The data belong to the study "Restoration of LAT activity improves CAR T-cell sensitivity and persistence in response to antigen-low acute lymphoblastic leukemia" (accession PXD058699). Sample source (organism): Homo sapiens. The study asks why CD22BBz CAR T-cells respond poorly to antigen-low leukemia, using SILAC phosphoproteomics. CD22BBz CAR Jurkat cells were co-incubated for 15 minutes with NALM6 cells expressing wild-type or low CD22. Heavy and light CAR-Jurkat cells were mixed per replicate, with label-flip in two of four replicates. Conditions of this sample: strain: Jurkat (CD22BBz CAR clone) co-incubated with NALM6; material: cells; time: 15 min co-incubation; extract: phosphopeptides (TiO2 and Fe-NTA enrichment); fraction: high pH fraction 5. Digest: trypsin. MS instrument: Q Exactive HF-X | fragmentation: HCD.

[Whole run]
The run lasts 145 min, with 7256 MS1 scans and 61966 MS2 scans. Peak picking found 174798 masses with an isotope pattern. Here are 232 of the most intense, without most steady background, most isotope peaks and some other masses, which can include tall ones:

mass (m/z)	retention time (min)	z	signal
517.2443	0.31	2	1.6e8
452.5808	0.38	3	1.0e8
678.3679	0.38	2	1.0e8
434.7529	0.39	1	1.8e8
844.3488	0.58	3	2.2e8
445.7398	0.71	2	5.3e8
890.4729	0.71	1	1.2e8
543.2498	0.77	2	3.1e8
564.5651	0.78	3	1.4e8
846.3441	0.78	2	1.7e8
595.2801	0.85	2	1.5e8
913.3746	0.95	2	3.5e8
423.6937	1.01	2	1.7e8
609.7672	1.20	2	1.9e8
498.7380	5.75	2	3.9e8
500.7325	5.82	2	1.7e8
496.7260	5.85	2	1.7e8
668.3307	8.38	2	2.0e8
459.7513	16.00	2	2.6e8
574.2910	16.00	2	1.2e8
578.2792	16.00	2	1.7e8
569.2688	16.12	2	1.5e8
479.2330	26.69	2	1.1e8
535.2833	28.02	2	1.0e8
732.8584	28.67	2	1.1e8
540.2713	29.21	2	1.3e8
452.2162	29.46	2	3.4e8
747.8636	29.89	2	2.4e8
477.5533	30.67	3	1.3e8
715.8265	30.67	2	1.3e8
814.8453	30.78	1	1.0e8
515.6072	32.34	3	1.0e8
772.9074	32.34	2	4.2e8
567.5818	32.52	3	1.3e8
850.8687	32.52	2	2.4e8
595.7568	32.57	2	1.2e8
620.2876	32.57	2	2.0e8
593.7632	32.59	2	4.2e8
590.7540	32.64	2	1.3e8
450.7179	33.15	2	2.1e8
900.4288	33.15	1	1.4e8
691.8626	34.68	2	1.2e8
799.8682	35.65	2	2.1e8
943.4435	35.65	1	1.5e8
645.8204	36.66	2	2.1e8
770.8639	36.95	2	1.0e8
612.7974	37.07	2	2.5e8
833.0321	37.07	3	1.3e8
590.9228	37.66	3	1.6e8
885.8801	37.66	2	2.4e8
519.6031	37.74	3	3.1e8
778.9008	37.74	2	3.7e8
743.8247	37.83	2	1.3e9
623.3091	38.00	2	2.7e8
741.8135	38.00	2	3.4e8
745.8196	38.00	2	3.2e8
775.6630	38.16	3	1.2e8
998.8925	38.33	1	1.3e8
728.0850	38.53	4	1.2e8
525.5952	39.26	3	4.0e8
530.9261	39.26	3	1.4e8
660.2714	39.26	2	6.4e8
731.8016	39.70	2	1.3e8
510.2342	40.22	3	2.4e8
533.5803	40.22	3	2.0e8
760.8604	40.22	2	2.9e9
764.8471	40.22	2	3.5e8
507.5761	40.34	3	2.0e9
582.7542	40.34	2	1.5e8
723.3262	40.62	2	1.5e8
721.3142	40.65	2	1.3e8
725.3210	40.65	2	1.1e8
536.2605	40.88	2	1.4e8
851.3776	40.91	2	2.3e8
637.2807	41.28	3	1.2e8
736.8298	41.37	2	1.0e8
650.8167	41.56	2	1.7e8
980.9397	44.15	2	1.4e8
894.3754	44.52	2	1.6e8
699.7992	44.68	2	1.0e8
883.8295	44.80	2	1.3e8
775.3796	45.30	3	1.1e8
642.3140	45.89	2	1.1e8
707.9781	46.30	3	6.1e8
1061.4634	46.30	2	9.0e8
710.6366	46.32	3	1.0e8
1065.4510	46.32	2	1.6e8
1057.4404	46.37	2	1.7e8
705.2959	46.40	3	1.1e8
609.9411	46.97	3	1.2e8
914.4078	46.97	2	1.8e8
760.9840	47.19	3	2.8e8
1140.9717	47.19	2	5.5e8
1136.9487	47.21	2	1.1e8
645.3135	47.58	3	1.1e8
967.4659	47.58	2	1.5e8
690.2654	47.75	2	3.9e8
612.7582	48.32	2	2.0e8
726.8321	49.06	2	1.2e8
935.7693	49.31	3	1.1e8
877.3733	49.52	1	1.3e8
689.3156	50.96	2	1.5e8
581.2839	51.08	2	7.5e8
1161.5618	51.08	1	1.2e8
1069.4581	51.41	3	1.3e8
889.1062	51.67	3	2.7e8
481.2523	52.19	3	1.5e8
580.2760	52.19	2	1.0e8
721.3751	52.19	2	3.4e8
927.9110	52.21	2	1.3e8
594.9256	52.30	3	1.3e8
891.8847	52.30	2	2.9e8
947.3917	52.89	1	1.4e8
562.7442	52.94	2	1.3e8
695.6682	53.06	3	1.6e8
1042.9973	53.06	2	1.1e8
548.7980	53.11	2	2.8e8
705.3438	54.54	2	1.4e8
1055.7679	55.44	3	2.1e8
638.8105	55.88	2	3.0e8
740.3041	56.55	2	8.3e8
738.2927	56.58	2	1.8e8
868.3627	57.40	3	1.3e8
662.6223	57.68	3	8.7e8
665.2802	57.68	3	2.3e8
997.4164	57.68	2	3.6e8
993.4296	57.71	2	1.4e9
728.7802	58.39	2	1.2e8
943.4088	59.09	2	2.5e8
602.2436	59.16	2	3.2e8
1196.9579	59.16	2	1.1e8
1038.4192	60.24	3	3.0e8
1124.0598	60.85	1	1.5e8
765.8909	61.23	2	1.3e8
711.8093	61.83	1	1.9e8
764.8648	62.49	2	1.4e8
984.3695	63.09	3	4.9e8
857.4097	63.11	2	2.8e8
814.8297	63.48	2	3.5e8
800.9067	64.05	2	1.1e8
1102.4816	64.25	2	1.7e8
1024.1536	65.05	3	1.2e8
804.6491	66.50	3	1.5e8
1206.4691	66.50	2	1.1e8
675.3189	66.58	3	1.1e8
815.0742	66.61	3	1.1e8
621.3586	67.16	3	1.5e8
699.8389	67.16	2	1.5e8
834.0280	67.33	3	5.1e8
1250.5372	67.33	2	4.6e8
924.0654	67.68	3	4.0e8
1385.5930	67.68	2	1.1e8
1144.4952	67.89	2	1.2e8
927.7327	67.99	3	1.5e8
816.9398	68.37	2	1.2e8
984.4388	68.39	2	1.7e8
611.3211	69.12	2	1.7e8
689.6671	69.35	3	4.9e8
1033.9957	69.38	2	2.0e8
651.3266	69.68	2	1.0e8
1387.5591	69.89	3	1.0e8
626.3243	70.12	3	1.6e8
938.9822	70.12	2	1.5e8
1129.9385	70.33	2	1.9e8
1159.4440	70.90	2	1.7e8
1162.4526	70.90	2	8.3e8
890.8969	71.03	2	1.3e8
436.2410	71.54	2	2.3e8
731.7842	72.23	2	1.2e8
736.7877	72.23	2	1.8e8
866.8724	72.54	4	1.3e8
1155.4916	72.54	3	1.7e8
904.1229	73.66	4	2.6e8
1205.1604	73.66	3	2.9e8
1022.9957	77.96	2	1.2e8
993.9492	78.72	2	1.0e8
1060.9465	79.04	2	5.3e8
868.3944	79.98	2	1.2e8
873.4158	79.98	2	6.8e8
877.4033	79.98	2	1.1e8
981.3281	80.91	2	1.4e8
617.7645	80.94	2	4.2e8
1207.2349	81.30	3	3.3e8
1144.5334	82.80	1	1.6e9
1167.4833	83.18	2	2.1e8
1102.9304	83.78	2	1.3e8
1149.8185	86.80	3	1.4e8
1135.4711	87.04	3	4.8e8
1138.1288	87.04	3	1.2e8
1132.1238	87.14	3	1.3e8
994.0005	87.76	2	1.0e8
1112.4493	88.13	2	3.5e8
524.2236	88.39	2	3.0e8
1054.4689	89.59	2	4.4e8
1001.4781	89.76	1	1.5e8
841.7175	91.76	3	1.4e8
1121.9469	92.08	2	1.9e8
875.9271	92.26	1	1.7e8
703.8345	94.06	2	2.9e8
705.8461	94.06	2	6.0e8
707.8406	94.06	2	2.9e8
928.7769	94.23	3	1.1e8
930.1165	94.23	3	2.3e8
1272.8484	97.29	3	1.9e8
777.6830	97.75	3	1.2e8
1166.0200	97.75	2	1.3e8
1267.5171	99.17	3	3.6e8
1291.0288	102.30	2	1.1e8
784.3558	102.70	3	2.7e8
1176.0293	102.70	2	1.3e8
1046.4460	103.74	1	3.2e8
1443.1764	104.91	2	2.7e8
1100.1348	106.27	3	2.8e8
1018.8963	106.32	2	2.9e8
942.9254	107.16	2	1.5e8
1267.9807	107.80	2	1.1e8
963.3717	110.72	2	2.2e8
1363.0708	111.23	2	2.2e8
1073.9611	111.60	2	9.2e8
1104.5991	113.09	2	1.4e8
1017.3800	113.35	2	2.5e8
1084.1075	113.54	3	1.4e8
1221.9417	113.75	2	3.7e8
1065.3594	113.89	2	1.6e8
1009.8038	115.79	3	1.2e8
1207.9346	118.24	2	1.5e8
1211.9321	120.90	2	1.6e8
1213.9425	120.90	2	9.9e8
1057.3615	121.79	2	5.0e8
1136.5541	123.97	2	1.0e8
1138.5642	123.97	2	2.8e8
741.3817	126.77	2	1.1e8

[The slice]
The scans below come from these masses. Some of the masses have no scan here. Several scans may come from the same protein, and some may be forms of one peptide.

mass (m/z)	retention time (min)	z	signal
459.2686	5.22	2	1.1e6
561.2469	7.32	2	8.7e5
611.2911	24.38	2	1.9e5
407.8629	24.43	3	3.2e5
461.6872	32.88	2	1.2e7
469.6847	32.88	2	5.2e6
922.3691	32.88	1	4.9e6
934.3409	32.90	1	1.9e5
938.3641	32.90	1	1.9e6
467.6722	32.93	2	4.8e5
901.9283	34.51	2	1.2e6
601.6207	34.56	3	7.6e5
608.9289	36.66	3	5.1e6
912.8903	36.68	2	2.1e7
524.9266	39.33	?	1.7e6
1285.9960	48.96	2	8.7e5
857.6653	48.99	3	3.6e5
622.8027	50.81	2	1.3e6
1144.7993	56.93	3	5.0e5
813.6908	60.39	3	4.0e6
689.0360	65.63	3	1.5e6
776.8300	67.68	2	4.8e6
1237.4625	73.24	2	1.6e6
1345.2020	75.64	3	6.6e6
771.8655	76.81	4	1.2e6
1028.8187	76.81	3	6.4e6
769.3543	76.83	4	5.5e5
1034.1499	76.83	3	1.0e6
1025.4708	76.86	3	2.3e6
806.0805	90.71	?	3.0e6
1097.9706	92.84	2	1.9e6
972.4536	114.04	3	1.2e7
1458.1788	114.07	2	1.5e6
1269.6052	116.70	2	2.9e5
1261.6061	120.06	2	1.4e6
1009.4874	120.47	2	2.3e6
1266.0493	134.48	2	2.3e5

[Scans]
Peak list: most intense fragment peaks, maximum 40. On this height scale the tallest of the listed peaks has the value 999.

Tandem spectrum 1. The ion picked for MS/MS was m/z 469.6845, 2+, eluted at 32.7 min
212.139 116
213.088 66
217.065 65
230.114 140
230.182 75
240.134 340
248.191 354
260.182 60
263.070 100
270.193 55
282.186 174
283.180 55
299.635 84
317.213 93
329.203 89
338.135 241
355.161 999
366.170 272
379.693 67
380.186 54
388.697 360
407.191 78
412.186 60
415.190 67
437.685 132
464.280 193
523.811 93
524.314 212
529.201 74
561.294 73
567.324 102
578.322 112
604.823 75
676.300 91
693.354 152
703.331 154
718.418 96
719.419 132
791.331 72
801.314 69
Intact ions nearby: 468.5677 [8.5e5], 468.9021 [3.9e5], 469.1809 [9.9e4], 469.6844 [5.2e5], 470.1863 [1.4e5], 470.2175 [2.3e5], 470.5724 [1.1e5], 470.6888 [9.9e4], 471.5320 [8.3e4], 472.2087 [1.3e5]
Rank 1: M[Oxidation]DNFS[Phospho]PK[Label:2H(4)], 0.99
Protein: E3 ubiquitin-protein ligase Topors (TOPORS, Q9NS56)
Peak annotations:
230.182	y2-H2O
248.191	y2
263.070	b2
317.213	y3-H3PO4
415.190	y3
437.685	precursor-CH4SO++
464.280	y4-H3PO4
578.322	y5-H3PO4
676.300	y5
693.354	y6-H3PO4
791.331	y6

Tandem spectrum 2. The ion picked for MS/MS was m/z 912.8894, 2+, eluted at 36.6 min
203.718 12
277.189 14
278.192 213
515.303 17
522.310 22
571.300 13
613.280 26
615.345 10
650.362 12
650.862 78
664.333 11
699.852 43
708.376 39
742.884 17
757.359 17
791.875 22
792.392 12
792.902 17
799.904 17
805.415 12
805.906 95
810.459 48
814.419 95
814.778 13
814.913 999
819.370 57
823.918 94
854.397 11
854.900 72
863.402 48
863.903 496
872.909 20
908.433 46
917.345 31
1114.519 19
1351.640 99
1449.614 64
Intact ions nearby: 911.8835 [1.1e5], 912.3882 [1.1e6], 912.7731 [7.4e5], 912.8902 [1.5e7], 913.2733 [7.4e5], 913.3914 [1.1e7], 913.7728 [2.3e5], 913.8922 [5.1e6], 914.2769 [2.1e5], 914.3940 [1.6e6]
Rank 1: SGS[Phospho]DAGEAR[Label:13C(6)]PPTPAS[Phospho]PR[Label:13C(6)], 0.90; alternatively S[Phospho]GSDAGEAR[Label:13C(6)]PPTPAS[Phospho]PR[Label:13C(6)], 0.05
The site of the modification is ambiguous.
Protein: Signal-induced proliferation-associated protein 1 (SIPA1, Q96FS4)
Peak annotations for the first candidate:
278.192	y2
515.303	y5-H3PO4
522.310	y10-H3PO4++
571.300	y10++
613.280	y5
615.345	y12-H3PO4++
650.862	y13-H3PO4++
664.333	y12++
699.852	y13++
708.376	y14-H3PO4++
757.359	y14++
791.875	y15-H3PO4++
810.459	y8-H3PO4
819.370	b9-H3PO4
863.903	precursor-H3PO4++
908.433	y8
917.345	b9
1114.519	b12-H3PO4
1449.614	b15-H3PO4

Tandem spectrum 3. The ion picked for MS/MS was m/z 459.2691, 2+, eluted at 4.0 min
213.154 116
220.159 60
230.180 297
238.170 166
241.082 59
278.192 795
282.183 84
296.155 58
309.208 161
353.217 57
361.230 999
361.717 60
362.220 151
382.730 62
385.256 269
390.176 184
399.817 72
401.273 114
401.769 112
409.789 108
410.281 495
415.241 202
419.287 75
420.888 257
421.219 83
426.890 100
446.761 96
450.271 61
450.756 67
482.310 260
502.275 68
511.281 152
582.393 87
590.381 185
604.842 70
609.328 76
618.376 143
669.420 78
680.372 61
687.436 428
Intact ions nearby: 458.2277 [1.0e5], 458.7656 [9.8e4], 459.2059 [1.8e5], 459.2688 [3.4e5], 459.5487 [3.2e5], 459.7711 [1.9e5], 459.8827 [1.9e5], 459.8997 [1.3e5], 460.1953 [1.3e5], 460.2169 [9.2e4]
Rank 1: K[Label:2H(4)]PS[Phospho]LVASK[Label:2H(4)], 0.99
Protein: cAMP-regulated phosphoprotein 19 (ARPP19, P56211)
Peak annotations:
213.154	b2-NH3
220.159	y2-H2O
230.180	b2
238.170	y2
309.208	y3
410.281	precursor-H3PO4++
450.271	precursor-H2O++
450.756	precursor-NH3++
582.393	b6-H3PO4
590.381	y6-H3PO4
609.328	b5
669.420	b7-H3PO4
680.372	b6
687.436	y7-H3PO4

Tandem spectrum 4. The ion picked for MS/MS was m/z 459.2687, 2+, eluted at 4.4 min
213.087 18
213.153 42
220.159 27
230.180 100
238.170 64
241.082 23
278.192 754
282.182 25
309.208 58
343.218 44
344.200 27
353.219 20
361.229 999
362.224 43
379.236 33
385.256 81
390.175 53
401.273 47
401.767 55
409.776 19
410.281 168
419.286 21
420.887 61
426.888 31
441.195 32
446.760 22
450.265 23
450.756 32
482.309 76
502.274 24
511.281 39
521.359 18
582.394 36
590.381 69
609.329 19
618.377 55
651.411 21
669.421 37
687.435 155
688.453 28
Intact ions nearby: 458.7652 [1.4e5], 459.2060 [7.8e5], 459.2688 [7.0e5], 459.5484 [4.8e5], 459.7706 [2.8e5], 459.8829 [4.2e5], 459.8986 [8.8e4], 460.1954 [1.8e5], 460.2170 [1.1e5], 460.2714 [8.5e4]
The same precursor as scan 3 and at about the same time. Shared peaks include that scan's b2, b5, y2 and y3.
Rank 1: K[Label:2H(4)]PS[Phospho]LVASK[Label:2H(4)], 0.99
Protein: cAMP-regulated phosphoprotein 19 (ARPP19, P56211)
Peak annotations:
213.153	b2-NH3
220.159	y2-H2O
230.180	b2
238.170	y2
309.208	y3
410.281	precursor-H3PO4++
450.265	precursor-H2O++
450.756	precursor-NH3++
521.359	y5
582.394	b6-H3PO4
590.381	y6-H3PO4
609.329	b5
669.421	b7-H3PO4
687.435	y7-H3PO4

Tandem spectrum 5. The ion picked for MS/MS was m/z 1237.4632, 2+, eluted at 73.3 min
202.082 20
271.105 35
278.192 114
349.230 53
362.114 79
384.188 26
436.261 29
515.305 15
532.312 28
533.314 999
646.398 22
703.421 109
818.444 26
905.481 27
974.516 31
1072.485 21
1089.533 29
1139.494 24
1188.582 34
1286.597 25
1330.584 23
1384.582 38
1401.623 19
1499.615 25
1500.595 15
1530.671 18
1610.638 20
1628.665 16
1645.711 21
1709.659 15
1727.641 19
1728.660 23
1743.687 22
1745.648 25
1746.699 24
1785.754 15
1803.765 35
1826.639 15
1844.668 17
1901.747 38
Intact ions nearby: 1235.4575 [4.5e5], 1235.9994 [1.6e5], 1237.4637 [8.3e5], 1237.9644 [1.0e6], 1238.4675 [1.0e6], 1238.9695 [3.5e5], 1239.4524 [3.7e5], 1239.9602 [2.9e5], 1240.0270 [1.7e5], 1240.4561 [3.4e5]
Rank 1: SNC[Carbamidomethyl]LGTDEDS[Phospho]QDS[Phospho]SDGIPSAPR[Label:13C(6)], 0.95
Protein: Histone acetyltransferase KAT5 (KAT5, Q92993)
Peak annotations:
202.082	b2
278.192	y2
349.230	y3
362.114	b3
436.261	y4
515.305	y5-H2O
533.314	y5
646.398	y6
703.421	y7
818.444	y8
905.481	y9
1072.485	y10
1089.533	y11-H3PO4
1384.582	y13-H3PO4
1499.615	y14-H3PO4
1628.665	y15-H3PO4
1743.687	y16-H3PO4
1901.747	y18-H3PO4

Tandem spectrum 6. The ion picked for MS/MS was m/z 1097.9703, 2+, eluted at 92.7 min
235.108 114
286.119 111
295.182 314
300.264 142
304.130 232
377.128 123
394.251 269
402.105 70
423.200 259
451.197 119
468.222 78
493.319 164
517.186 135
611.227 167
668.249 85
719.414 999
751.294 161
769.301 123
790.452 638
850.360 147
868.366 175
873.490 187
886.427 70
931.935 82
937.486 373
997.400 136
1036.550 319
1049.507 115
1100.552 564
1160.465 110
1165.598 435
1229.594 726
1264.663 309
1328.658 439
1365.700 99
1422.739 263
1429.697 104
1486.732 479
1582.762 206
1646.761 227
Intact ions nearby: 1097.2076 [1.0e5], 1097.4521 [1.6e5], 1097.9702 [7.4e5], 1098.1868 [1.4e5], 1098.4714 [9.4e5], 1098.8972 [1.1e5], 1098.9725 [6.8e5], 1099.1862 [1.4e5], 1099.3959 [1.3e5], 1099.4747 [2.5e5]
Rank 1: AYS[Phospho]FC[Carbamidomethyl]GTVEYM[Oxidation]APEVVNR[Label:13C(6)], 0.99
Protein: Ribosomal protein S6 kinase alpha-1 (RPS6KA1, Q15418) (or a close relative)
Peak annotations:
235.108	b2
295.182	y2
304.130	b3-H3PO4
394.251	y3
402.105	b3
451.197	b4-H3PO4
493.319	y4
611.227	b5-H3PO4
668.249	b6-H3PO4
719.414	y6
769.301	b7-H3PO4
790.452	y7
868.366	b8-H3PO4
873.490	y8-CH4SO
931.935	y16-H3PO4++
937.486	y8
997.400	b9-H3PO4
1036.550	y9-CH4SO
1100.552	y9
1160.465	b10-H3PO4
1165.598	y10-CH4SO
1229.594	y10
1264.663	y11-CH4SO
1328.658	y11
1422.739	y13-CH4SO
1429.697	y12
1486.732	y13
1582.762	y14-CH4SO
1646.761	y14

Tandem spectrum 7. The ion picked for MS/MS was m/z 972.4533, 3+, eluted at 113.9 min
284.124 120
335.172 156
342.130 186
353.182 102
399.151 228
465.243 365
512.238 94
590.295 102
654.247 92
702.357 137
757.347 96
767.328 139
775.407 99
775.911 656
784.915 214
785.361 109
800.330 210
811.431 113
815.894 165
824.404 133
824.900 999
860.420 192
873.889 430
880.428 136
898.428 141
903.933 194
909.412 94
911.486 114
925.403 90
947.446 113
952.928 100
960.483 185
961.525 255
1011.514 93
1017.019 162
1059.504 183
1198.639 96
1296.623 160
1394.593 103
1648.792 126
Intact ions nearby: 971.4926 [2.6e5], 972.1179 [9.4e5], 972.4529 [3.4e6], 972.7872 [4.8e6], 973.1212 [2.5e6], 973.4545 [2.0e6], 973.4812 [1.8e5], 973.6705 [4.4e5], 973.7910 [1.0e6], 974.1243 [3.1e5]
Rank 1: GPEDSWLLLSAPGPTPAS[Phospho]PR[Label:13C(6)]PAS[Phospho]PC[Carbamidomethyl]GK[Label:2H(4)], 0.90
Protein: Nuclear factor of activated T-cells, cytoplasmic 4 (NFATC4, Q14934)
Peak annotations:
284.124	b3
342.130	internal-PED
353.182	internal-PGPT
399.151	b4
465.243	y4
654.247	b6-H2O
702.357	y7-H3PO4
800.330	y7
824.900	y16-H3PO4++
860.420	y17-H3PO4++
873.889	y16++
880.428	b8-H2O
898.428	b8
903.933	y18-H3PO4++
909.412	y17++
952.928	y18++
960.483	y19-H3PO4++
961.525	y9-H3PO4
1011.514	b9
1017.019	y20-H3PO4++
1059.504	y9
1296.623	y12-H3PO4
1394.593	y12
1648.792	y16-H3PO4

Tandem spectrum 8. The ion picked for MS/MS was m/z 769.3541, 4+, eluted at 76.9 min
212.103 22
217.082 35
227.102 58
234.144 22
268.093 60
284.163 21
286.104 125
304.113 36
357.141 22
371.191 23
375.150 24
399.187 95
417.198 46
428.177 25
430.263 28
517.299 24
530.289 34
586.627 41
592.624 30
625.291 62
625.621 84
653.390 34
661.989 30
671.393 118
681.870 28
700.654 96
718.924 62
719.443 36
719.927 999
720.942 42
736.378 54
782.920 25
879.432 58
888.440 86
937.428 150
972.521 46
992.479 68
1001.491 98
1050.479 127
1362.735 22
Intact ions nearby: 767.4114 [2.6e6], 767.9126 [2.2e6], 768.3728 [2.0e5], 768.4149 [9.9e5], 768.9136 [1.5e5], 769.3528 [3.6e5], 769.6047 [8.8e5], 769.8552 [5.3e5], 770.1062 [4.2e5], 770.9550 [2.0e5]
Rank 1: DTSLLASATDPEPC[Carbamidomethyl]SS[Phospho]PHRPQMVSPVSK, 0.70; alternatively DTSLLASATDPEPC[Carbamidomethyl]S[Phospho]SPHRPQMVSPVSK, 0.20
The site of the modification is ambiguous.
Protein: Protein TMED8 (TMED8, Q6PL24)
Peak annotations for the first candidate:
217.082	b2
234.144	y2
284.163	internal-VSP
286.104	b3-H2O
304.113	b3
371.191	internal-SPVS
375.150	internal-SATD
399.187	b4-H2O
417.198	b4
430.263	y4
517.299	y5
530.289	b5
625.291	y16+++
625.621	y16+++ 13C
681.870	y12++
700.654	y18+++
888.440	y16-H3PO4++
937.428	y16++
972.521	y9
1001.491	y18-H3PO4++
1050.479	y18++
1362.735	y12

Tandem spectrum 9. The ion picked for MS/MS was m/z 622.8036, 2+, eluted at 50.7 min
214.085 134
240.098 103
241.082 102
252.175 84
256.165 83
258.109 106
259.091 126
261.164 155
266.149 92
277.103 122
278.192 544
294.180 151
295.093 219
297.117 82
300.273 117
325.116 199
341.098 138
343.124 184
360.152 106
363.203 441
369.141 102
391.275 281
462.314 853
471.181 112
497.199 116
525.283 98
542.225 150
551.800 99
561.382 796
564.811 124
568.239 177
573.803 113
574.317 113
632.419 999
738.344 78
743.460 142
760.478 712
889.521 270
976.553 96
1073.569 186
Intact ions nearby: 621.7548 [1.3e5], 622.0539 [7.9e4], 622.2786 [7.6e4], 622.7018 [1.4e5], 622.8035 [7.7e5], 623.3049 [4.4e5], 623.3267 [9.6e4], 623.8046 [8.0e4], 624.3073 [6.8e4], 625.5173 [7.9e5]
Rank 1: TS[Phospho]SEQAVALPR[Label:13C(6)], 0.70; alternatively T[Phospho]SSEQAVALPR[Label:13C(6)], 0.25
The site of the modification is ambiguous.
Protein: Nuclear factor of activated T-cells, cytoplasmic 4 (NFATC4, Q14934)
Peak annotations for the first candidate:
258.109	b3-H3PO4
261.164	y2-NH3
278.192	y2
391.275	y3
462.314	y4
561.382	y5
632.419	y6
760.478	y7
889.521	y8
976.553	y9

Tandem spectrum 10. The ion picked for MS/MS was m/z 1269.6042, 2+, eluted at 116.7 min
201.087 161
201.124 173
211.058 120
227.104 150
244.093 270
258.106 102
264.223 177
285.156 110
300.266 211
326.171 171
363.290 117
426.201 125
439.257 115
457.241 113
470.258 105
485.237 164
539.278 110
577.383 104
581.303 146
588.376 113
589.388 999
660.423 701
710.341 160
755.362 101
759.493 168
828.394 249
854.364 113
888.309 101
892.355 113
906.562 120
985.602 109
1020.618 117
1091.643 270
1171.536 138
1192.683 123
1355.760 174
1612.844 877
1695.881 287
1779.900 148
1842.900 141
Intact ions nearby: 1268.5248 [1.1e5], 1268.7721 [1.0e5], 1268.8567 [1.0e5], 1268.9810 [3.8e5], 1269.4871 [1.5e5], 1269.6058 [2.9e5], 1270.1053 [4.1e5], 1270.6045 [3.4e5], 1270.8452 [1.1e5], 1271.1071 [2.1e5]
Rank 1: AENGLLM[Oxidation]T[Phospho]PC[Carbamidomethyl]YTANFVAPEVLK[Label:2H(4)], 0.99
Protein: Ribosomal protein S6 kinase alpha-1 (RPS6KA1, Q15418) (or a close relative)
Peak annotations:
201.087	b2
227.104	internal-PE
244.093	internal-EN
264.223	y2
285.156	internal-NGL
326.171	internal-PEV
363.290	y3
439.257	internal-PEVL
457.241	a5
485.237	b5
589.388	y5
660.423	y6
759.493	y7
828.394	b8-H3PO4
906.562	y8
1091.643	y10
1192.683	y11
1355.760	y12
1612.844	y14
1695.881	y15-H3PO4
1842.900	y16-H3PO4

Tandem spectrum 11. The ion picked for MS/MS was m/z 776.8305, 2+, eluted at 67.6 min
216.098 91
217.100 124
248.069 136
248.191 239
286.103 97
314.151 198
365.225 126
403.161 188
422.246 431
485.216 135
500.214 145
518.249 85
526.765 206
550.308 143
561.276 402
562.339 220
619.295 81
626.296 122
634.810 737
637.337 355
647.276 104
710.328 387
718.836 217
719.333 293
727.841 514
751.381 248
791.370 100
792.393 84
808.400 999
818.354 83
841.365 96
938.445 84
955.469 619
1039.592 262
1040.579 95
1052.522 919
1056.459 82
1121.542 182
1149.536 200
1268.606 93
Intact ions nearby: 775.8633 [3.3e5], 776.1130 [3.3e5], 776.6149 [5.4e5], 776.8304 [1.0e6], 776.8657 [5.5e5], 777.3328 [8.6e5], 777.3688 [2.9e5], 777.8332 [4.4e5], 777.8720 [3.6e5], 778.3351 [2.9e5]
Rank 1: ADFS[Phospho]PFGNSQGPSR[Label:13C(6)], 0.99
Protein: Rab3 GTPase-activating protein non-catalytic subunit (RAB3GAP2, Q9H2M9)
Peak annotations:
216.098	internal-SQ
365.225	y3
403.161	b4-H3PO4
422.246	y4
500.214	b5-H3PO4
518.249	y10-NH3++
526.765	y10++
550.308	y5
561.276	y11-H3PO4++
634.810	y12-H3PO4++
637.337	y6
727.841	precursor-H3PO4++
751.381	y7
791.370	y8-NH3
808.400	y8
818.354	b8-H3PO4
938.445	y9-NH3
955.469	y9
1052.522	y10
1121.542	y11-H3PO4
1268.606	y12-H3PO4

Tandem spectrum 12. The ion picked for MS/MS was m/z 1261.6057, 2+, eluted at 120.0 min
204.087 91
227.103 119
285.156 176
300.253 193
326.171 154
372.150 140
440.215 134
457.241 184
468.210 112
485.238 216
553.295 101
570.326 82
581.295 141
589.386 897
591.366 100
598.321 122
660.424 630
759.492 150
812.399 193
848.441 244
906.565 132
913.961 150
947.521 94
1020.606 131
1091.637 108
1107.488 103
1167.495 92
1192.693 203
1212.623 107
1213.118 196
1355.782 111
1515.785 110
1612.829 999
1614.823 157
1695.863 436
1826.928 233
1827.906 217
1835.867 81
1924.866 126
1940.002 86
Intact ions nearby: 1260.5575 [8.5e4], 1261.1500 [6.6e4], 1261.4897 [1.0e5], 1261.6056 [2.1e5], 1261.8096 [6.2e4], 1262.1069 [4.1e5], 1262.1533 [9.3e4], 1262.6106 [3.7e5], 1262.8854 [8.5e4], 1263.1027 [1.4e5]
Relative to scan 10, the neutral mass is about 16.00 Da lighter. The peaks in common include scan 10's b5, y5, y6, y7, y8, y10, y11 and y14.
Rank 1: AENGLLMT[Phospho]PC[Carbamidomethyl]YTANFVAPEVLK[Label:2H(4)], 0.99
Protein: Ribosomal protein S6 kinase alpha-1 (RPS6KA1, Q15418) (or a close relative)
Peak annotations:
227.103	internal-PE
285.156	internal-NGL
326.171	internal-PEV
372.150	b4
457.241	a5
468.210	b5-NH3
485.238	b5
570.326	a6
581.295	b6-NH3
589.386	y5
598.321	b6
660.424	y6
759.492	y7
812.399	b8-H3PO4
848.441	y15-H3PO4++
906.565	y8
913.961	y16-H3PO4++
1020.606	y9
1091.637	y10
1192.693	y11
1212.623	precursor-H3PO4++
1213.118	precursor-H3PO4++ 13C
1515.785	y13
1612.829	y14
1695.863	y15-H3PO4
1826.928	y16-H3PO4
1835.867	b17-H3PO4
1924.866	y16
1940.002	y17-H3PO4

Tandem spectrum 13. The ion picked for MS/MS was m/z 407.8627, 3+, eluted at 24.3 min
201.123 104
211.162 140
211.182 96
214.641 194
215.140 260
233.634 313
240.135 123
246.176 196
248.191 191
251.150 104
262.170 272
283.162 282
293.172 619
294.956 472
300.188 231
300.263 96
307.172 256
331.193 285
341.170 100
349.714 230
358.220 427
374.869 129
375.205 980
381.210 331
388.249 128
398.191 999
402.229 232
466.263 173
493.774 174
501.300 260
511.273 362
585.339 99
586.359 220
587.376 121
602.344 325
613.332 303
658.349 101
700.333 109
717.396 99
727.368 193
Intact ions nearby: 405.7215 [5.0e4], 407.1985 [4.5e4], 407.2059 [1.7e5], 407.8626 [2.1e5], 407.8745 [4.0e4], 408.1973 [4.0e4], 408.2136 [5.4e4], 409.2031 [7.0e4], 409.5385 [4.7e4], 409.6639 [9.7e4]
Rank 1: HR[Label:13C(6)]PS[Phospho]FLGC[Carbamidomethyl]R[Label:13C(6)], 0.99
Protein: E3 ubiquitin-protein ligase Topors (TOPORS, Q9NS56)
Peak annotations:
233.634	b4-H3PO4++
283.162	b2-NH3
300.188	b2
307.172	b5-H3PO4++
341.170	y2
375.205	precursor-H3PO4+++
398.191	y3
466.263	b4-H3PO4
493.774	y8-H3PO4++
511.273	y4
613.332	b5-H3PO4
658.349	y5
727.368	y6-H3PO4

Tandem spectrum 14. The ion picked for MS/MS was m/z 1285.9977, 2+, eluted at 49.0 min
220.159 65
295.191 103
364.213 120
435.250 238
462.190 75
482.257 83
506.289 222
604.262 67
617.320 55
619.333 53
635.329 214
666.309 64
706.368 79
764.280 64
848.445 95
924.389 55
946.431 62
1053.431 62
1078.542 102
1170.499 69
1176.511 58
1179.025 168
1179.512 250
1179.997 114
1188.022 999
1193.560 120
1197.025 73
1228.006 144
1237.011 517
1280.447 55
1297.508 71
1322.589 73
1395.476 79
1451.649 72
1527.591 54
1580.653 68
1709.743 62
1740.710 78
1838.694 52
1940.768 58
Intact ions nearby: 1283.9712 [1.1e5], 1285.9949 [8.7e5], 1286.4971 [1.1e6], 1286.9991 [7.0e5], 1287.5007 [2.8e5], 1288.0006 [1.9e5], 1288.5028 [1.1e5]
Rank 1: SK[Label:2H(4)]FDS[Phospho]DEEEEDTENVEAAS[Phospho]SGK[Label:2H(4)], 0.90; alternatively SK[Label:2H(4)]FDS[Phospho]DEEEEDTENVEAASS[Phospho]GK[Label:2H(4)], 0.05
The site of the modification is ambiguous.
Protein: Arginine/serine-rich protein PNISR (PNISR, Q8TF01)
Peak annotations for the first candidate:
220.159	b2
295.191	y3
364.213	y4-H3PO4
435.250	y5-H3PO4
462.190	y4
482.257	b4
506.289	y6-H3PO4
604.262	y6
635.329	y7-H3PO4
666.309	b6-H3PO4
764.280	b6
848.445	y9-H3PO4
924.389	b8-H3PO4
946.431	y9
1053.431	b9-H3PO4
1078.542	y11-H3PO4
1176.511	y11
1193.560	y12-H3PO4
1237.011	precursor-H3PO4++
1280.447	b10
1297.508	b11-H3PO4
1322.589	y13-H3PO4
1395.476	b11
1451.649	y14-H3PO4
1527.591	b13-H3PO4
1709.743	y16-H3PO4
1740.710	b15-H3PO4
1838.694	b15
1940.768	b17-H3PO4

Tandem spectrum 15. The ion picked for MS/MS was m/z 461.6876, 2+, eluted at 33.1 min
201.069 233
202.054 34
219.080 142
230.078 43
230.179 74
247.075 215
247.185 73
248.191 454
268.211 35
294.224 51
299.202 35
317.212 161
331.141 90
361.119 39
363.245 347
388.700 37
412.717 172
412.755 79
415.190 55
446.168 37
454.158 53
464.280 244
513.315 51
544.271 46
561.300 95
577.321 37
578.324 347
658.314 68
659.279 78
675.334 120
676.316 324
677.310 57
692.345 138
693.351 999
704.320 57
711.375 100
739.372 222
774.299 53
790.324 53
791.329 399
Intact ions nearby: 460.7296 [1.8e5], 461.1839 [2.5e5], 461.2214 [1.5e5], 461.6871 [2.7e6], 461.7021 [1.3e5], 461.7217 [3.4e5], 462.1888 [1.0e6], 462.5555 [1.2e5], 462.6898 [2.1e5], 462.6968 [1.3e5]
Compared with scan 1, the neutral mass is about 15.99 Da lighter. The peaks in common include that scan's y2, y3 and y6. Shifted by that mass: that scan's b2 to 247.075.
Rank 1: MDNFS[Phospho]PK[Label:2H(4)], 0.99
Protein: E3 ubiquitin-protein ligase Topors (TOPORS, Q9NS56)
Peak annotations:
219.080	a2
230.078	internal-DN
230.179	y2-H2O
247.075	b2
248.191	y2
317.212	y3-H3PO4
361.119	b3
415.190	y3
464.280	y4-H3PO4
578.324	y5-H3PO4
659.279	y5-NH3
693.351	y6-H3PO4
774.299	y6-NH3
791.329	y6

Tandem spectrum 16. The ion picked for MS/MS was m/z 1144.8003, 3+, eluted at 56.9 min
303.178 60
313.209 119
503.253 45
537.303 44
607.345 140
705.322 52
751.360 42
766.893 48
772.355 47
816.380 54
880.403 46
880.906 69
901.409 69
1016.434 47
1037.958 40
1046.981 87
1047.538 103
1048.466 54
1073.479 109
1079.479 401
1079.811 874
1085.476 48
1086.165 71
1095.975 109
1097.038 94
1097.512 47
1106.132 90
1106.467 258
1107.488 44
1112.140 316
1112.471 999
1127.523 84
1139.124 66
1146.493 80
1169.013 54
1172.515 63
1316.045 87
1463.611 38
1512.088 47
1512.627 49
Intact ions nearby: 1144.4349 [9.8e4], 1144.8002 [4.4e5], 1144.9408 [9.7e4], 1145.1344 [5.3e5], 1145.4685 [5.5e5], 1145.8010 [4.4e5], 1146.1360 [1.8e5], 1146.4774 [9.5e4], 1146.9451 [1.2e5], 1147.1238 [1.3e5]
Rank 1: RRPGAS[Phospho]PTGETPTIEEGEEDEDEAS[Phospho]EAEGAR, 0.85
Protein: Anion exchange protein 2 (SLC4A2, P04920)
Peak annotations:
303.178	y3
313.209	b2
503.253	y5
607.345	b6-H3PO4
705.322	b6
751.360	b14++
766.893	b15-H3PO4++
772.355	y8-H3PO4
880.403	b16++
880.906	b16++ 13C
901.409	y9-H3PO4
1016.434	y10-H3PO4
1037.958	b19++
1112.140	precursor-H3PO4+++
1112.471	precursor-H3PO4+++ 13C
1139.124	precursor-NH3+++
1172.515	b11-H2O

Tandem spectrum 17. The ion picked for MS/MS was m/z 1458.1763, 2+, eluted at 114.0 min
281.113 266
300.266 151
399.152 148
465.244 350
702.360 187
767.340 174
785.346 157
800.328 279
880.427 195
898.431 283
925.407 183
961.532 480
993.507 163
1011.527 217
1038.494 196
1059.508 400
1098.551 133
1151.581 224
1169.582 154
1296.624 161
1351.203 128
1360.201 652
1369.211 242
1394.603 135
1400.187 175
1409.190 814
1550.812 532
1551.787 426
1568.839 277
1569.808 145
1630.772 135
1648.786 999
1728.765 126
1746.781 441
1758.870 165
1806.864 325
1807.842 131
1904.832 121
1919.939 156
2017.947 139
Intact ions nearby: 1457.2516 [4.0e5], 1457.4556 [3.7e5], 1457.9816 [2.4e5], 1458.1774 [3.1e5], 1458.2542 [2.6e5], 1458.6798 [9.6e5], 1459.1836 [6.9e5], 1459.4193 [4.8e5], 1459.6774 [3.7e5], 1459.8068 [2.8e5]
Same neutral mass as scan 7, at another charge and at about the same time. Shared peaks include scan 7's b4, b8, b9, y4, y7, y9 and y12.
Rank 1: GPEDSWLLLSAPGPTPAS[Phospho]PR[Label:13C(6)]PAS[Phospho]PC[Carbamidomethyl]GK[Label:2H(4)], 0.90
Protein: Nuclear factor of activated T-cells, cytoplasmic 4 (NFATC4, Q14934)
Peak annotations:
399.152	b4
465.244	y4
702.360	y7-H3PO4
767.340	b7-H2O
785.346	b7
800.328	y7
880.427	b8-H2O
898.431	b8
961.532	y9-H3PO4
993.507	b9-H2O
1011.527	b9
1059.508	y9
1098.551	b10
1151.581	b11-H2O
1169.582	b11
1296.624	y12-H3PO4
1394.603	y12
1409.190	precursor-H3PO4++
1648.786	y16-H3PO4
1728.765	y16-H2O
1746.781	y16
1758.870	b18-H3PO4
1806.864	y18-H3PO4
1904.832	y18
1919.939	y19-H3PO4
2017.947	y19

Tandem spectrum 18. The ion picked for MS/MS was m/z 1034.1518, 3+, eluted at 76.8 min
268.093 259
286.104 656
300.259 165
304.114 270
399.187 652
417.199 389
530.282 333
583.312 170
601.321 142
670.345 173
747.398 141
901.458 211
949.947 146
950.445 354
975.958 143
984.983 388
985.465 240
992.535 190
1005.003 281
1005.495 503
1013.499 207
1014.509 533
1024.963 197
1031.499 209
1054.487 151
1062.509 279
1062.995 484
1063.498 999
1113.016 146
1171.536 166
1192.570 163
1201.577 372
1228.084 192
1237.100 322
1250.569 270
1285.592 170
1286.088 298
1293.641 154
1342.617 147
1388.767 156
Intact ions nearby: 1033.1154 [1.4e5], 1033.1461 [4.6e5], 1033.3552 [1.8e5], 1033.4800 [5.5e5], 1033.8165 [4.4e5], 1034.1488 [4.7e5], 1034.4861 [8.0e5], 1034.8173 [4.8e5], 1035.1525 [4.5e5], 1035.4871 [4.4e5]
Rank 1: DTSLLASATDPEPC[Carbamidomethyl]SS[Phospho]PHR[Label:13C(6)]PQM[Oxidation]VSPVSK[Label:2H(4)], 0.70; alternatively DTSLLASATDPEPC[Carbamidomethyl]S[Phospho]SPHR[Label:13C(6)]PQM[Oxidation]VSPVSK[Label:2H(4)], 0.15
The site of the modification is ambiguous.
Protein: Protein TMED8 (TMED8, Q6PL24)
Peak annotations for the first candidate:
286.104	b3-H2O
304.114	b3
399.187	b4-H2O
417.199	b4
530.282	b5
583.312	b6-H2O
601.321	b6
670.345	b7-H2O
901.458	y16-H3PO4++
950.445	y16++
992.535	y9
1014.509	y18-H3PO4++
1031.499	y18-CH4SO++
1063.498	y18++
1171.536	y20++
1201.577	b12
1237.100	y23-H3PO4++
1250.569	y22++
1286.088	y23++
1293.641	y24-H3PO4++
1342.617	y24++
1388.767	y12

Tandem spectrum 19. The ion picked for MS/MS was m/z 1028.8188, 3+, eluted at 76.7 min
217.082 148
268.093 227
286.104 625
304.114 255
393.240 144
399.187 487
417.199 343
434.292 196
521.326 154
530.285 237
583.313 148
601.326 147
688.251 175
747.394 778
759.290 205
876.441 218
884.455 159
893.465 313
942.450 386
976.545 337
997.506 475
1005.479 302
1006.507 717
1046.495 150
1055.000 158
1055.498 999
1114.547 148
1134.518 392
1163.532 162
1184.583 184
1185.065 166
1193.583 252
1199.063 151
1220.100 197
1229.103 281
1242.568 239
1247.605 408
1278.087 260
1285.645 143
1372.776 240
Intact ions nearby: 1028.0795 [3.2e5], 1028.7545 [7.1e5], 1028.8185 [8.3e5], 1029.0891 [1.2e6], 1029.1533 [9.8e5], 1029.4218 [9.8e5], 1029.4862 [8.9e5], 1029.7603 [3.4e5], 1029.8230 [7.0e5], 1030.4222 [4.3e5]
Rank 1: DTSLLASATDPEPC[Carbamidomethyl]SS[Phospho]PHR[Label:13C(6)]PQMVSPVSK[Label:2H(4)], 0.75; alternatively DTSLLASATDPEPC[Carbamidomethyl]S[Phospho]SPHR[Label:13C(6)]PQMVSPVSK[Label:2H(4)], 0.15
The site of the modification is ambiguous.
Protein: Protein TMED8 (TMED8, Q6PL24)
Peak annotations for the first candidate:
217.082	b2
286.104	b3-H2O
304.114	b3
399.187	b4-H2O
417.199	b4
434.292	y4
521.326	y5
530.285	b5
583.313	b6-H2O
601.326	b6
893.465	y16-H3PO4++
942.450	y16++
976.545	y9
1006.507	y18-H3PO4++
1046.495	y18-H2O++
1055.498	y18++
1114.547	y20-H3PO4++
1163.532	y20++
1193.583	y22-H3PO4++
1199.063	y21++
1229.103	y23-H3PO4++
1242.568	y22++
1278.087	y23++
1285.645	y24-H3PO4++
1372.776	y12

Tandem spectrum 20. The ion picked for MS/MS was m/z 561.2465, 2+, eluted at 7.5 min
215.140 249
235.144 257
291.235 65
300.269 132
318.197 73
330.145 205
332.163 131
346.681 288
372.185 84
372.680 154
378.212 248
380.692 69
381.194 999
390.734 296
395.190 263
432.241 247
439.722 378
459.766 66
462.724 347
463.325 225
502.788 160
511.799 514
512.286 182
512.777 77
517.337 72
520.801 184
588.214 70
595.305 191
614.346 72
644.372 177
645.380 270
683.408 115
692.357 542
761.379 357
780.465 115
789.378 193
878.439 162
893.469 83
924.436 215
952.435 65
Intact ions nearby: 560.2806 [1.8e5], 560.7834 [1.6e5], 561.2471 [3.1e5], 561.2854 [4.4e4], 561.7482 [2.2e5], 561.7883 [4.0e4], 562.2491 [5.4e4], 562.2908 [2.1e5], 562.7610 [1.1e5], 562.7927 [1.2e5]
Rank 1: VYS[Phospho]PYNHR[Label:13C(6)], 0.99
Protein: E3 ubiquitin-protein ligase Topors (TOPORS, Q9NS56)
Peak annotations:
235.144	a2
318.197	y2
332.163	b3-H3PO4
346.681	y5++
381.194	y6-H3PO4++
432.241	y3
462.724	y7-H3PO4++
595.305	y4
692.357	y5
761.379	y6-H3PO4
924.436	y7-H3PO4

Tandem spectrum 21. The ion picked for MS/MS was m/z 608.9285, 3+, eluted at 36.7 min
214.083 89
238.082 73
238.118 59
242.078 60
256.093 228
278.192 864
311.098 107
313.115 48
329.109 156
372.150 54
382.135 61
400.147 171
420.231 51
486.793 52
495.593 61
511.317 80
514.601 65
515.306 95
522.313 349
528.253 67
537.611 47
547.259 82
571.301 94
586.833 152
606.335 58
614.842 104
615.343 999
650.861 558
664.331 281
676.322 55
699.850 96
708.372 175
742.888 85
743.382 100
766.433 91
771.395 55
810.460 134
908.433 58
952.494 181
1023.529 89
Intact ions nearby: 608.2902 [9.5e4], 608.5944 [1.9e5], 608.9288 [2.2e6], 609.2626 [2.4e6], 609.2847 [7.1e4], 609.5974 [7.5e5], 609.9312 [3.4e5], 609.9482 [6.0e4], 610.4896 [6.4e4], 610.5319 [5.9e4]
Rank 1: S[Phospho]GSDAGEAR[Label:13C(6)]PPTPAS[Phospho]PR[Label:13C(6)], 0.50; alternatively SGS[Phospho]DAGEAR[Label:13C(6)]PPTPAS[Phospho]PR[Label:13C(6)], 0.45
The site of the modification is ambiguous.
Protein: Signal-induced proliferation-associated protein 1 (SIPA1, Q96FS4)
Peak annotations for the first candidate:
214.083	b3-H3PO4
278.192	y2
329.109	b4-H3PO4
400.147	b5-H3PO4
420.231	internal-GEAR[Label:13C(6)]
486.793	y9-H3PO4++
515.306	y5-H3PO4
522.313	y10-H3PO4++
571.301	y10++
586.833	y11-H3PO4++
615.343	y12-H3PO4++
650.861	y13-H3PO4++
664.331	y12++
699.850	y13++
708.372	y14-H3PO4++
810.460	y8-H3PO4
908.433	y8

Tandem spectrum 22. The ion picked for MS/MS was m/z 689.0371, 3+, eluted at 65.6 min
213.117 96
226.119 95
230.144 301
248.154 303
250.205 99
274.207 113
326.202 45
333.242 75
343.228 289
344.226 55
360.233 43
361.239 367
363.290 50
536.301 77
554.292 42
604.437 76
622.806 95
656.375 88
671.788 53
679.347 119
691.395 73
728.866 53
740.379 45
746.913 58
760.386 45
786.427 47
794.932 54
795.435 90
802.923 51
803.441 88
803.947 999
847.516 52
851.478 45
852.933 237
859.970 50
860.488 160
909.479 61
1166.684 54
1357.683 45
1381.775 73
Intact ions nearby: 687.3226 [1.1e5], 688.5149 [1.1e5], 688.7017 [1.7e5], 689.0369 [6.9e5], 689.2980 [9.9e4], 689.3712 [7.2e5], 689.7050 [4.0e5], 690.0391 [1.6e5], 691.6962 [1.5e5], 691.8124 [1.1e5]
Rank 1: DK[Label:2H(4)]LPQSQLS[Phospho]HQDLQLVK[Label:2H(4)], 0.70; alternatively DK[Label:2H(4)]LPQS[Phospho]QLSHQDLQLVK[Label:2H(4)], 0.25
The site of the modification is ambiguous.
Protein: Ribosomal protein S6 kinase alpha-1 (RPS6KA1, Q15418)
Peak annotations for the first candidate:
226.119	internal-PQ
230.144	b2-H2O
248.154	b2
250.205	y2
333.242	a3
343.228	b3-H2O
360.233	y6++
361.239	b3
363.290	y3
554.292	internal-PQSQL
604.437	y5
656.375	precursor-H3PO4+++
691.395	y12-H3PO4++
740.379	y12++
802.923	b14-H3PO4++
803.947	y14-H3PO4++
847.516	y7
852.933	y14++
860.488	y15-H3PO4++
909.479	y15++
1166.684	y10-H3PO4
1381.775	y12-H3PO4

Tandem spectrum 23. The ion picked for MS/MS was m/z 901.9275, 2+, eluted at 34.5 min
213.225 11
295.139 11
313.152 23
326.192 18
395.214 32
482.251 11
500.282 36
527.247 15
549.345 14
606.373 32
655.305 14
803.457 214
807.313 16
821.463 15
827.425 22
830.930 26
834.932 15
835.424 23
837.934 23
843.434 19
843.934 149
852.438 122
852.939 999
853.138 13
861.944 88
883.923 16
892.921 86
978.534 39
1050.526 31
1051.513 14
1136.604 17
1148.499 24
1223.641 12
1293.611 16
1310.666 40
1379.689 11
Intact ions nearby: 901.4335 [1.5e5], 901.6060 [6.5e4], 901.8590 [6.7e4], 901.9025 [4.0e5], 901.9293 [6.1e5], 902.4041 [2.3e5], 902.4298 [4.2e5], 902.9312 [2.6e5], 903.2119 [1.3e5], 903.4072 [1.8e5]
Rank 1: R[Label:13C(6)]YS[Phospho]SSGTPSSASPALSR[Label:13C(6)], 0.90
Protein: Nuclear factor of activated T-cells, cytoplasmic 4 (NFATC4, Q14934)
Peak annotations:
326.192	b2
395.214	b3-H3PO4
482.251	b4-H3PO4
527.247	internal-PSSASP
549.345	y5
807.313	b7-H2O
852.939	precursor-H3PO4++
892.921	precursor-H2O++
978.534	y10
1136.604	y12
1223.641	y13
1310.666	y14
1379.689	y15-H3PO4

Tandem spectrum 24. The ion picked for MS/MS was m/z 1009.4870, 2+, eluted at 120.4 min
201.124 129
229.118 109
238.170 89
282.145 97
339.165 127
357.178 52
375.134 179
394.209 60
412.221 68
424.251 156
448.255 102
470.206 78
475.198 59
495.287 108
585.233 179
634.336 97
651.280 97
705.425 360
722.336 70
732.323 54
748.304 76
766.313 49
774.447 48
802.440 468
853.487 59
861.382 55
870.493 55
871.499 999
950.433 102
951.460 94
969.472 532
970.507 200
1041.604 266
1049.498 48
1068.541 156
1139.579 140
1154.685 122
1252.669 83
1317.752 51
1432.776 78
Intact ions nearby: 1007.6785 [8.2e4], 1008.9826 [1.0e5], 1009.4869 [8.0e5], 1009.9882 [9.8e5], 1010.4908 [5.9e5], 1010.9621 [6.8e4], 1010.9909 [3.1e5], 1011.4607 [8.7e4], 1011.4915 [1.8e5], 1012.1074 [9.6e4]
Rank 1: EVAGMDYLAVPS[Phospho]PLAWSK[Label:2H(4)], 0.99
Protein: Nuclear factor of activated T-cells, cytoplasmic 4 (NFATC4, Q14934)
Peak annotations:
201.124	a2
229.118	b2
238.170	y2
282.145	b3-H2O
339.165	b4-H2O
357.178	b4
375.134	internal-AGMD
424.251	y3
470.206	b5-H2O
475.198	internal-PS[Phospho]PL
495.287	y4
585.233	b6-H2O
705.425	y6
748.304	b7-H2O
766.313	b7
774.447	y7-H3PO4
861.382	b8-H2O
871.499	y8-H3PO4
950.433	b9
951.460	y8-H2O
969.472	y8
1041.604	y10-H3PO4
1049.498	b10
1068.541	y9
1139.579	y10
1154.685	y11-H3PO4
1252.669	y11
1317.752	y12-H3PO4
1432.776	y13-H3PO4

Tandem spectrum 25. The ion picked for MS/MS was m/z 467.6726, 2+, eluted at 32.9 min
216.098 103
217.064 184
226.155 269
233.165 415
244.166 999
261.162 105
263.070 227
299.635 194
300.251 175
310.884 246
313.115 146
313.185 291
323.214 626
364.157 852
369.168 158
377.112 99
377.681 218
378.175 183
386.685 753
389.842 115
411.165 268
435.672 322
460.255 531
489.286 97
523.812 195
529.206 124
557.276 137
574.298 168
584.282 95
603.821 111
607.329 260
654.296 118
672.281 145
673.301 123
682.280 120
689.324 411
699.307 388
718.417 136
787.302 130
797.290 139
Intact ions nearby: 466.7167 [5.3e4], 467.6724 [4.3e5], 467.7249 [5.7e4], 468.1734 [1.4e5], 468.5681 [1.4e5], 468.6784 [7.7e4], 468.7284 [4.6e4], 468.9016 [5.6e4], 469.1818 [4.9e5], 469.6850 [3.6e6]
Compared with scan 1, this peptide measures about 4.02 Da lighter. The peaks in common include that scan's b2. Moved by the same mass: that scan's y2 to 244.166, y3 to 411.165, y5 to 672.281, y6 to 787.302.
Rank 1: M[Oxidation]DNFS[Phospho]PK, 0.99
Protein: E3 ubiquitin-protein ligase Topors (TOPORS, Q9NS56)
Peak annotations:
226.155	y2-H2O
244.166	y2
263.070	b2
313.115	b3-CH4SO
313.185	y3-H3PO4
377.112	b3
411.165	y3
435.672	precursor-CH4SO++
460.255	y4-H3PO4
574.298	y5-H3PO4
672.281	y5
689.324	y6-H3PO4
787.302	y6

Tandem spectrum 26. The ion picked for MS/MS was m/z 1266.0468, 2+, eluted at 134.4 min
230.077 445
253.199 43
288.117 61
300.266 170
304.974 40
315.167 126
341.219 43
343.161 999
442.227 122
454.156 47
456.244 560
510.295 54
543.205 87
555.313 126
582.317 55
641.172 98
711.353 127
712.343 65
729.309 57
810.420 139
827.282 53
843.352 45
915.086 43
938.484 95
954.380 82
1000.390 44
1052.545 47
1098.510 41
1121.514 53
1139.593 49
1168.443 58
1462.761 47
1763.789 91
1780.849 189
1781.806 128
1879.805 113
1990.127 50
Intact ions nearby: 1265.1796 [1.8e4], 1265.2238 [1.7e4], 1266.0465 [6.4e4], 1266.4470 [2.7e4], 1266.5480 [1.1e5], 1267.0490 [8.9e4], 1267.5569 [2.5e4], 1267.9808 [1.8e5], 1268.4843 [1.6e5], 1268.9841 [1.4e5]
Rank 1: DNLIVPILEEEVQNSVS[Phospho]GES[Phospho]EA, 0.50; alternatively DNLIVPILEEEVQNS[Phospho]VSGES[Phospho]EA, 0.30; alternatively DNLIVPILEEEVQNS[Phospho]VS[Phospho]GESEA, 0.10
The site of the modification is ambiguous.
Protein: MOB-like protein phocein (MOB4, Q9Y3A3)
Peak annotations for the first candidate:
230.077	b2
288.117	y3-H3PO4
315.167	a3
341.219	internal-NLI
343.161	b3
456.244	b4
555.313	b5
582.317	internal-PILEE
641.172	y6-H3PO4
711.353	internal-PILEEE
827.282	y8-H3PO4
1168.443	y11-H3PO4

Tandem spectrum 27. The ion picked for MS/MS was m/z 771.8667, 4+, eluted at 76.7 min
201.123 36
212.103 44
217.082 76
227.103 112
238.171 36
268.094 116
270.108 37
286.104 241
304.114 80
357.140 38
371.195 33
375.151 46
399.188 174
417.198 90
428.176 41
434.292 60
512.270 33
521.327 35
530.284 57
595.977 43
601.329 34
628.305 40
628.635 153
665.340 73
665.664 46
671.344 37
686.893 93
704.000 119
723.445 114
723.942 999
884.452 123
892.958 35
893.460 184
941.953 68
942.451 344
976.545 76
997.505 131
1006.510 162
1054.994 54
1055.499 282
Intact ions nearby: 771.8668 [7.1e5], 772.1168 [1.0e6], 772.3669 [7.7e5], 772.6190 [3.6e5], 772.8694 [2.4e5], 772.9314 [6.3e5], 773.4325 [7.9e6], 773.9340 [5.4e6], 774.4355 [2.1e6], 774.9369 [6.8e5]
Rank 1: DTSLLASATDPEPC[Carbamidomethyl]SS[Phospho]PHR[Label:13C(6)]PQMVSPVSK[Label:2H(4)], 0.70; alternatively DTSLLASATDPEPC[Carbamidomethyl]S[Phospho]SPHR[Label:13C(6)]PQMVSPVSK[Label:2H(4)], 0.20
The site of the modification is ambiguous.
Protein: Protein TMED8 (TMED8, Q6PL24)
Peak annotations for the first candidate:
201.123	internal-SL
217.082	b2
227.103	internal-PE
238.171	y2
286.104	b3-H2O
304.114	b3
371.195	internal-SPVS
375.151	internal-SATD
399.188	b4-H2O
417.198	b4
434.292	y4
512.270	b5-H2O
521.327	y5
530.284	b5
628.635	y16+++
686.893	y12++
704.000	y18+++
893.460	y16-H3PO4++
942.451	y16++
976.545	y9
1006.510	y18-H3PO4++
1055.499	y18++

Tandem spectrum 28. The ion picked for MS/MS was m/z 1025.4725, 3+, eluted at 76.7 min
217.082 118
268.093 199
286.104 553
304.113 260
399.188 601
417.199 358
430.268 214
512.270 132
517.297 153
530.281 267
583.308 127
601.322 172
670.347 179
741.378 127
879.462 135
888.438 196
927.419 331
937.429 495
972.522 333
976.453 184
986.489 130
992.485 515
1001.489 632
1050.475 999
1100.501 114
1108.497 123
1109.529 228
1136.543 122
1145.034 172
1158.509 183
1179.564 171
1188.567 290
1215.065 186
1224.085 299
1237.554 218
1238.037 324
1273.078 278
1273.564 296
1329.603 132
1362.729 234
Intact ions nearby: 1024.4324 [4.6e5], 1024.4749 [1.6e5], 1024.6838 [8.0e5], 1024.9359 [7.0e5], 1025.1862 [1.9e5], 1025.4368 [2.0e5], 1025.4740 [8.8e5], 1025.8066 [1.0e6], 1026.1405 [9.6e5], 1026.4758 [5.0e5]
Rank 1: DTSLLASATDPEPC[Carbamidomethyl]SS[Phospho]PHRPQMVSPVSK, 0.75; alternatively DTSLLASATDPEPC[Carbamidomethyl]S[Phospho]SPHRPQMVSPVSK, 0.15
The site of the modification is ambiguous.
Protein: Protein TMED8 (TMED8, Q6PL24)
Peak annotations for the first candidate:
217.082	b2
286.104	b3-H2O
304.113	b3
399.188	b4-H2O
417.199	b4
430.268	y4
512.270	b5-H2O
517.297	y5
530.281	b5
583.308	b6-H2O
601.322	b6
670.347	b7-H2O
741.378	b8-H2O
888.438	y16-H3PO4++
937.429	y16++
972.522	y9
1001.489	y18-H3PO4++
1050.475	y18++
1109.529	y20-H3PO4++
1145.034	y21-H3PO4++
1158.509	y20++
1188.567	y22-H3PO4++
1224.085	y23-H3PO4++
1237.554	y22++
1273.078	y23++
1329.603	y24++
1362.729	y12

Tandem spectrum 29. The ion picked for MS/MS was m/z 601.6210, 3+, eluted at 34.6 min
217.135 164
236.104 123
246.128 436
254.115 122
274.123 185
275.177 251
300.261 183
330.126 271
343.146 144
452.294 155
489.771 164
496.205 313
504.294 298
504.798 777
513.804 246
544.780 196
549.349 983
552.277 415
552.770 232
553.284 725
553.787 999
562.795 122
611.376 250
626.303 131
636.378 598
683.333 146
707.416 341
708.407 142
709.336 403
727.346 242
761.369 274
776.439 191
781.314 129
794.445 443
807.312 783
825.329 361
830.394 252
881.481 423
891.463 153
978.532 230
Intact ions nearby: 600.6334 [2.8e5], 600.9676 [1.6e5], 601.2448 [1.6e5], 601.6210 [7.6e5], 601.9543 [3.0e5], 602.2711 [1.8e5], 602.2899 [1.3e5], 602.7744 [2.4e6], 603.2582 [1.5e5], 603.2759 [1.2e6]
Rank 1: R[Label:13C(6)]YSS[Phospho]SGTPSSASPALSR[Label:13C(6)], 0.35; alternatively R[Label:13C(6)]YSSS[Phospho]GTPSSASPALSR[Label:13C(6)], 0.35; alternatively R[Label:13C(6)]YS[Phospho]SSGTPSSASPALSR[Label:13C(6)], 0.30
The site of the modification is ambiguous.
Protein: Nuclear factor of activated T-cells, cytoplasmic 4 (NFATC4, Q14934)
Peak annotations for the first candidate:
275.177	y5++
452.294	y4
489.771	y10++
496.205	b9-H2O++
549.349	y5
626.303	b6-H3PO4
636.378	y6
707.416	y7
727.346	b7-H3PO4
776.439	y8-H2O
794.445	y8
807.312	b7-H2O
825.329	b7
881.481	y9
978.532	y10

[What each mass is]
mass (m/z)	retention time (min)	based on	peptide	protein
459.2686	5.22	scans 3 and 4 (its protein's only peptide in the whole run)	K[Label:2H(4)]PS[Phospho]LVASK[Label:2H(4)]	ARPP19 (rests on one peptide)
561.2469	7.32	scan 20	VYS[Phospho]PYNHR[Label:13C(6)]	TOPORS
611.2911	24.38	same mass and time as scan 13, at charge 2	HR[Label:13C(6)]PS[Phospho]FLGC[Carbamidomethyl]R[Label:13C(6)]	TOPORS
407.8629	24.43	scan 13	HR[Label:13C(6)]PS[Phospho]FLGC[Carbamidomethyl]R[Label:13C(6)]	TOPORS
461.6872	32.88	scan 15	MDNFS[Phospho]PK[Label:2H(4)]	TOPORS
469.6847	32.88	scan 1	M[Oxidation]DNFS[Phospho]PK[Label:2H(4)]	TOPORS
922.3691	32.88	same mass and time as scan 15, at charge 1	MDNFS[Phospho]PK[Label:2H(4)]	TOPORS
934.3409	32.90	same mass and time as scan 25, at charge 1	M[Oxidation]DNFS[Phospho]PK	TOPORS
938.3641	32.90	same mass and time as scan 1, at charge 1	M[Oxidation]DNFS[Phospho]PK[Label:2H(4)]	TOPORS
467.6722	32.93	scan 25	M[Oxidation]DNFS[Phospho]PK	TOPORS
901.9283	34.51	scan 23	R[Label:13C(6)]YS[Phospho]SSGTPSSASPALSR[Label:13C(6)]	NFATC4
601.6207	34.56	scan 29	R[Label:13C(6)]YSS[Phospho]SGTPSSASPALSR[Label:13C(6)] (site uncertain)	NFATC4
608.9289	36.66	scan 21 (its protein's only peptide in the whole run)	S[Phospho]GSDAGEAR[Label:13C(6)]PPTPAS[Phospho]PR[Label:13C(6)] (site uncertain)	SIPA1 (rests on one peptide)
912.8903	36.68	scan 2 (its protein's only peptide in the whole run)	SGS[Phospho]DAGEAR[Label:13C(6)]PPTPAS[Phospho]PR[Label:13C(6)] (site uncertain)	SIPA1 (rests on one peptide)
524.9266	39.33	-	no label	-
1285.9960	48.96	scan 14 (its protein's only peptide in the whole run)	SK[Label:2H(4)]FDS[Phospho]DEEEEDTENVEAAS[Phospho]SGK[Label:2H(4)] (site uncertain)	PNISR (rests on one peptide)
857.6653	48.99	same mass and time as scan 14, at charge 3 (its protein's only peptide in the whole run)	SK[Label:2H(4)]FDS[Phospho]DEEEEDTENVEAAS[Phospho]SGK[Label:2H(4)] (site uncertain)	PNISR (rests on one peptide)
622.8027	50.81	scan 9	TS[Phospho]SEQAVALPR[Label:13C(6)] (site uncertain)	NFATC4
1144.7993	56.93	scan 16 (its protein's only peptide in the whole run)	RRPGAS[Phospho]PTGETPTIEEGEEDEDEAS[Phospho]EAEGAR	SLC4A2 (rests on one peptide)
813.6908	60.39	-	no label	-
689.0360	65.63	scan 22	DK[Label:2H(4)]LPQSQLS[Phospho]HQDLQLVK[Label:2H(4)] (site uncertain)	RPS6KA1
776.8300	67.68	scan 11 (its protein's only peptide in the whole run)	ADFS[Phospho]PFGNSQGPSR[Label:13C(6)]	RAB3GAP2 (rests on one peptide)
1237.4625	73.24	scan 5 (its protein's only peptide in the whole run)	SNC[Carbamidomethyl]LGTDEDS[Phospho]QDS[Phospho]SDGIPSAPR[Label:13C(6)]	KAT5 (rests on one peptide)
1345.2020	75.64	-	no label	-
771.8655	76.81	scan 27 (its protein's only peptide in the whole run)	DTSLLASATDPEPC[Carbamidomethyl]SS[Phospho]PHR[Label:13C(6)]PQMVSPVSK[Label:2H(4)] (site uncertain)	TMED8 (rests on one peptide)
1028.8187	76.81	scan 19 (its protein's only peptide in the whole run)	DTSLLASATDPEPC[Carbamidomethyl]SS[Phospho]PHR[Label:13C(6)]PQMVSPVSK[Label:2H(4)] (site uncertain)	TMED8 (rests on one peptide)
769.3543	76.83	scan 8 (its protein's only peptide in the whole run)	DTSLLASATDPEPC[Carbamidomethyl]SS[Phospho]PHRPQMVSPVSK (site uncertain)	TMED8 (rests on one peptide)
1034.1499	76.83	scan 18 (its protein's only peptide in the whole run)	DTSLLASATDPEPC[Carbamidomethyl]SS[Phospho]PHR[Label:13C(6)]PQM[Oxidation]VSPVSK[Label:2H(4)] (site uncertain)	TMED8 (rests on one peptide)
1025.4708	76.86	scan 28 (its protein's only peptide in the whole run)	DTSLLASATDPEPC[Carbamidomethyl]SS[Phospho]PHRPQMVSPVSK (site uncertain)	TMED8 (rests on one peptide)
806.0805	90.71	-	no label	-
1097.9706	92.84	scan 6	AYS[Phospho]FC[Carbamidomethyl]GTVEYM[Oxidation]APEVVNR[Label:13C(6)]	RPS6KA1 (or a close relative)
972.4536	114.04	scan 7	GPEDSWLLLSAPGPTPAS[Phospho]PR[Label:13C(6)]PAS[Phospho]PC[Carbamidomethyl]GK[Label:2H(4)]	NFATC4
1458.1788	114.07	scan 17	GPEDSWLLLSAPGPTPAS[Phospho]PR[Label:13C(6)]PAS[Phospho]PC[Carbamidomethyl]GK[Label:2H(4)]	NFATC4
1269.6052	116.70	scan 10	AENGLLM[Oxidation]T[Phospho]PC[Carbamidomethyl]YTANFVAPEVLK[Label:2H(4)]	RPS6KA1 (or a close relative)
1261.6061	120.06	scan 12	AENGLLMT[Phospho]PC[Carbamidomethyl]YTANFVAPEVLK[Label:2H(4)]	RPS6KA1 (or a close relative)
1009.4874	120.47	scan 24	EVAGMDYLAVPS[Phospho]PLAWSK[Label:2H(4)]	NFATC4
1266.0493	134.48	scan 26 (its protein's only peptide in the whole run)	DNLIVPILEEEVQNSVS[Phospho]GES[Phospho]EA (site uncertain)	MOB4 (rests on one peptide)

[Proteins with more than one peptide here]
- Scans 1, 13, 15, 20 and 25: 3 peptides of E3 ubiquitin-protein ligase Topors (TOPORS, Q9NS56). These scans cover residues 42-50, 77-83 and 583-590 of its 1045 residues.
- Scans 6, 10, 12 and 22: 3 peptides of Ribosomal protein S6 kinase alpha-1 (RPS6KA1, Q15418). These scans cover residues 219-236, 566-587 and 679-695 of its 735 residues. 2 of the peptides could also come from a close relative.
- Scans 7, 9, 17, 23, 24 and 29: 4 peptides of Nuclear factor of activated T-cells, cytoplasmic 4 (NFATC4, Q14934). These scans cover residues 242-268, 270-286, 333-343 and 371-388 of its 902 residues.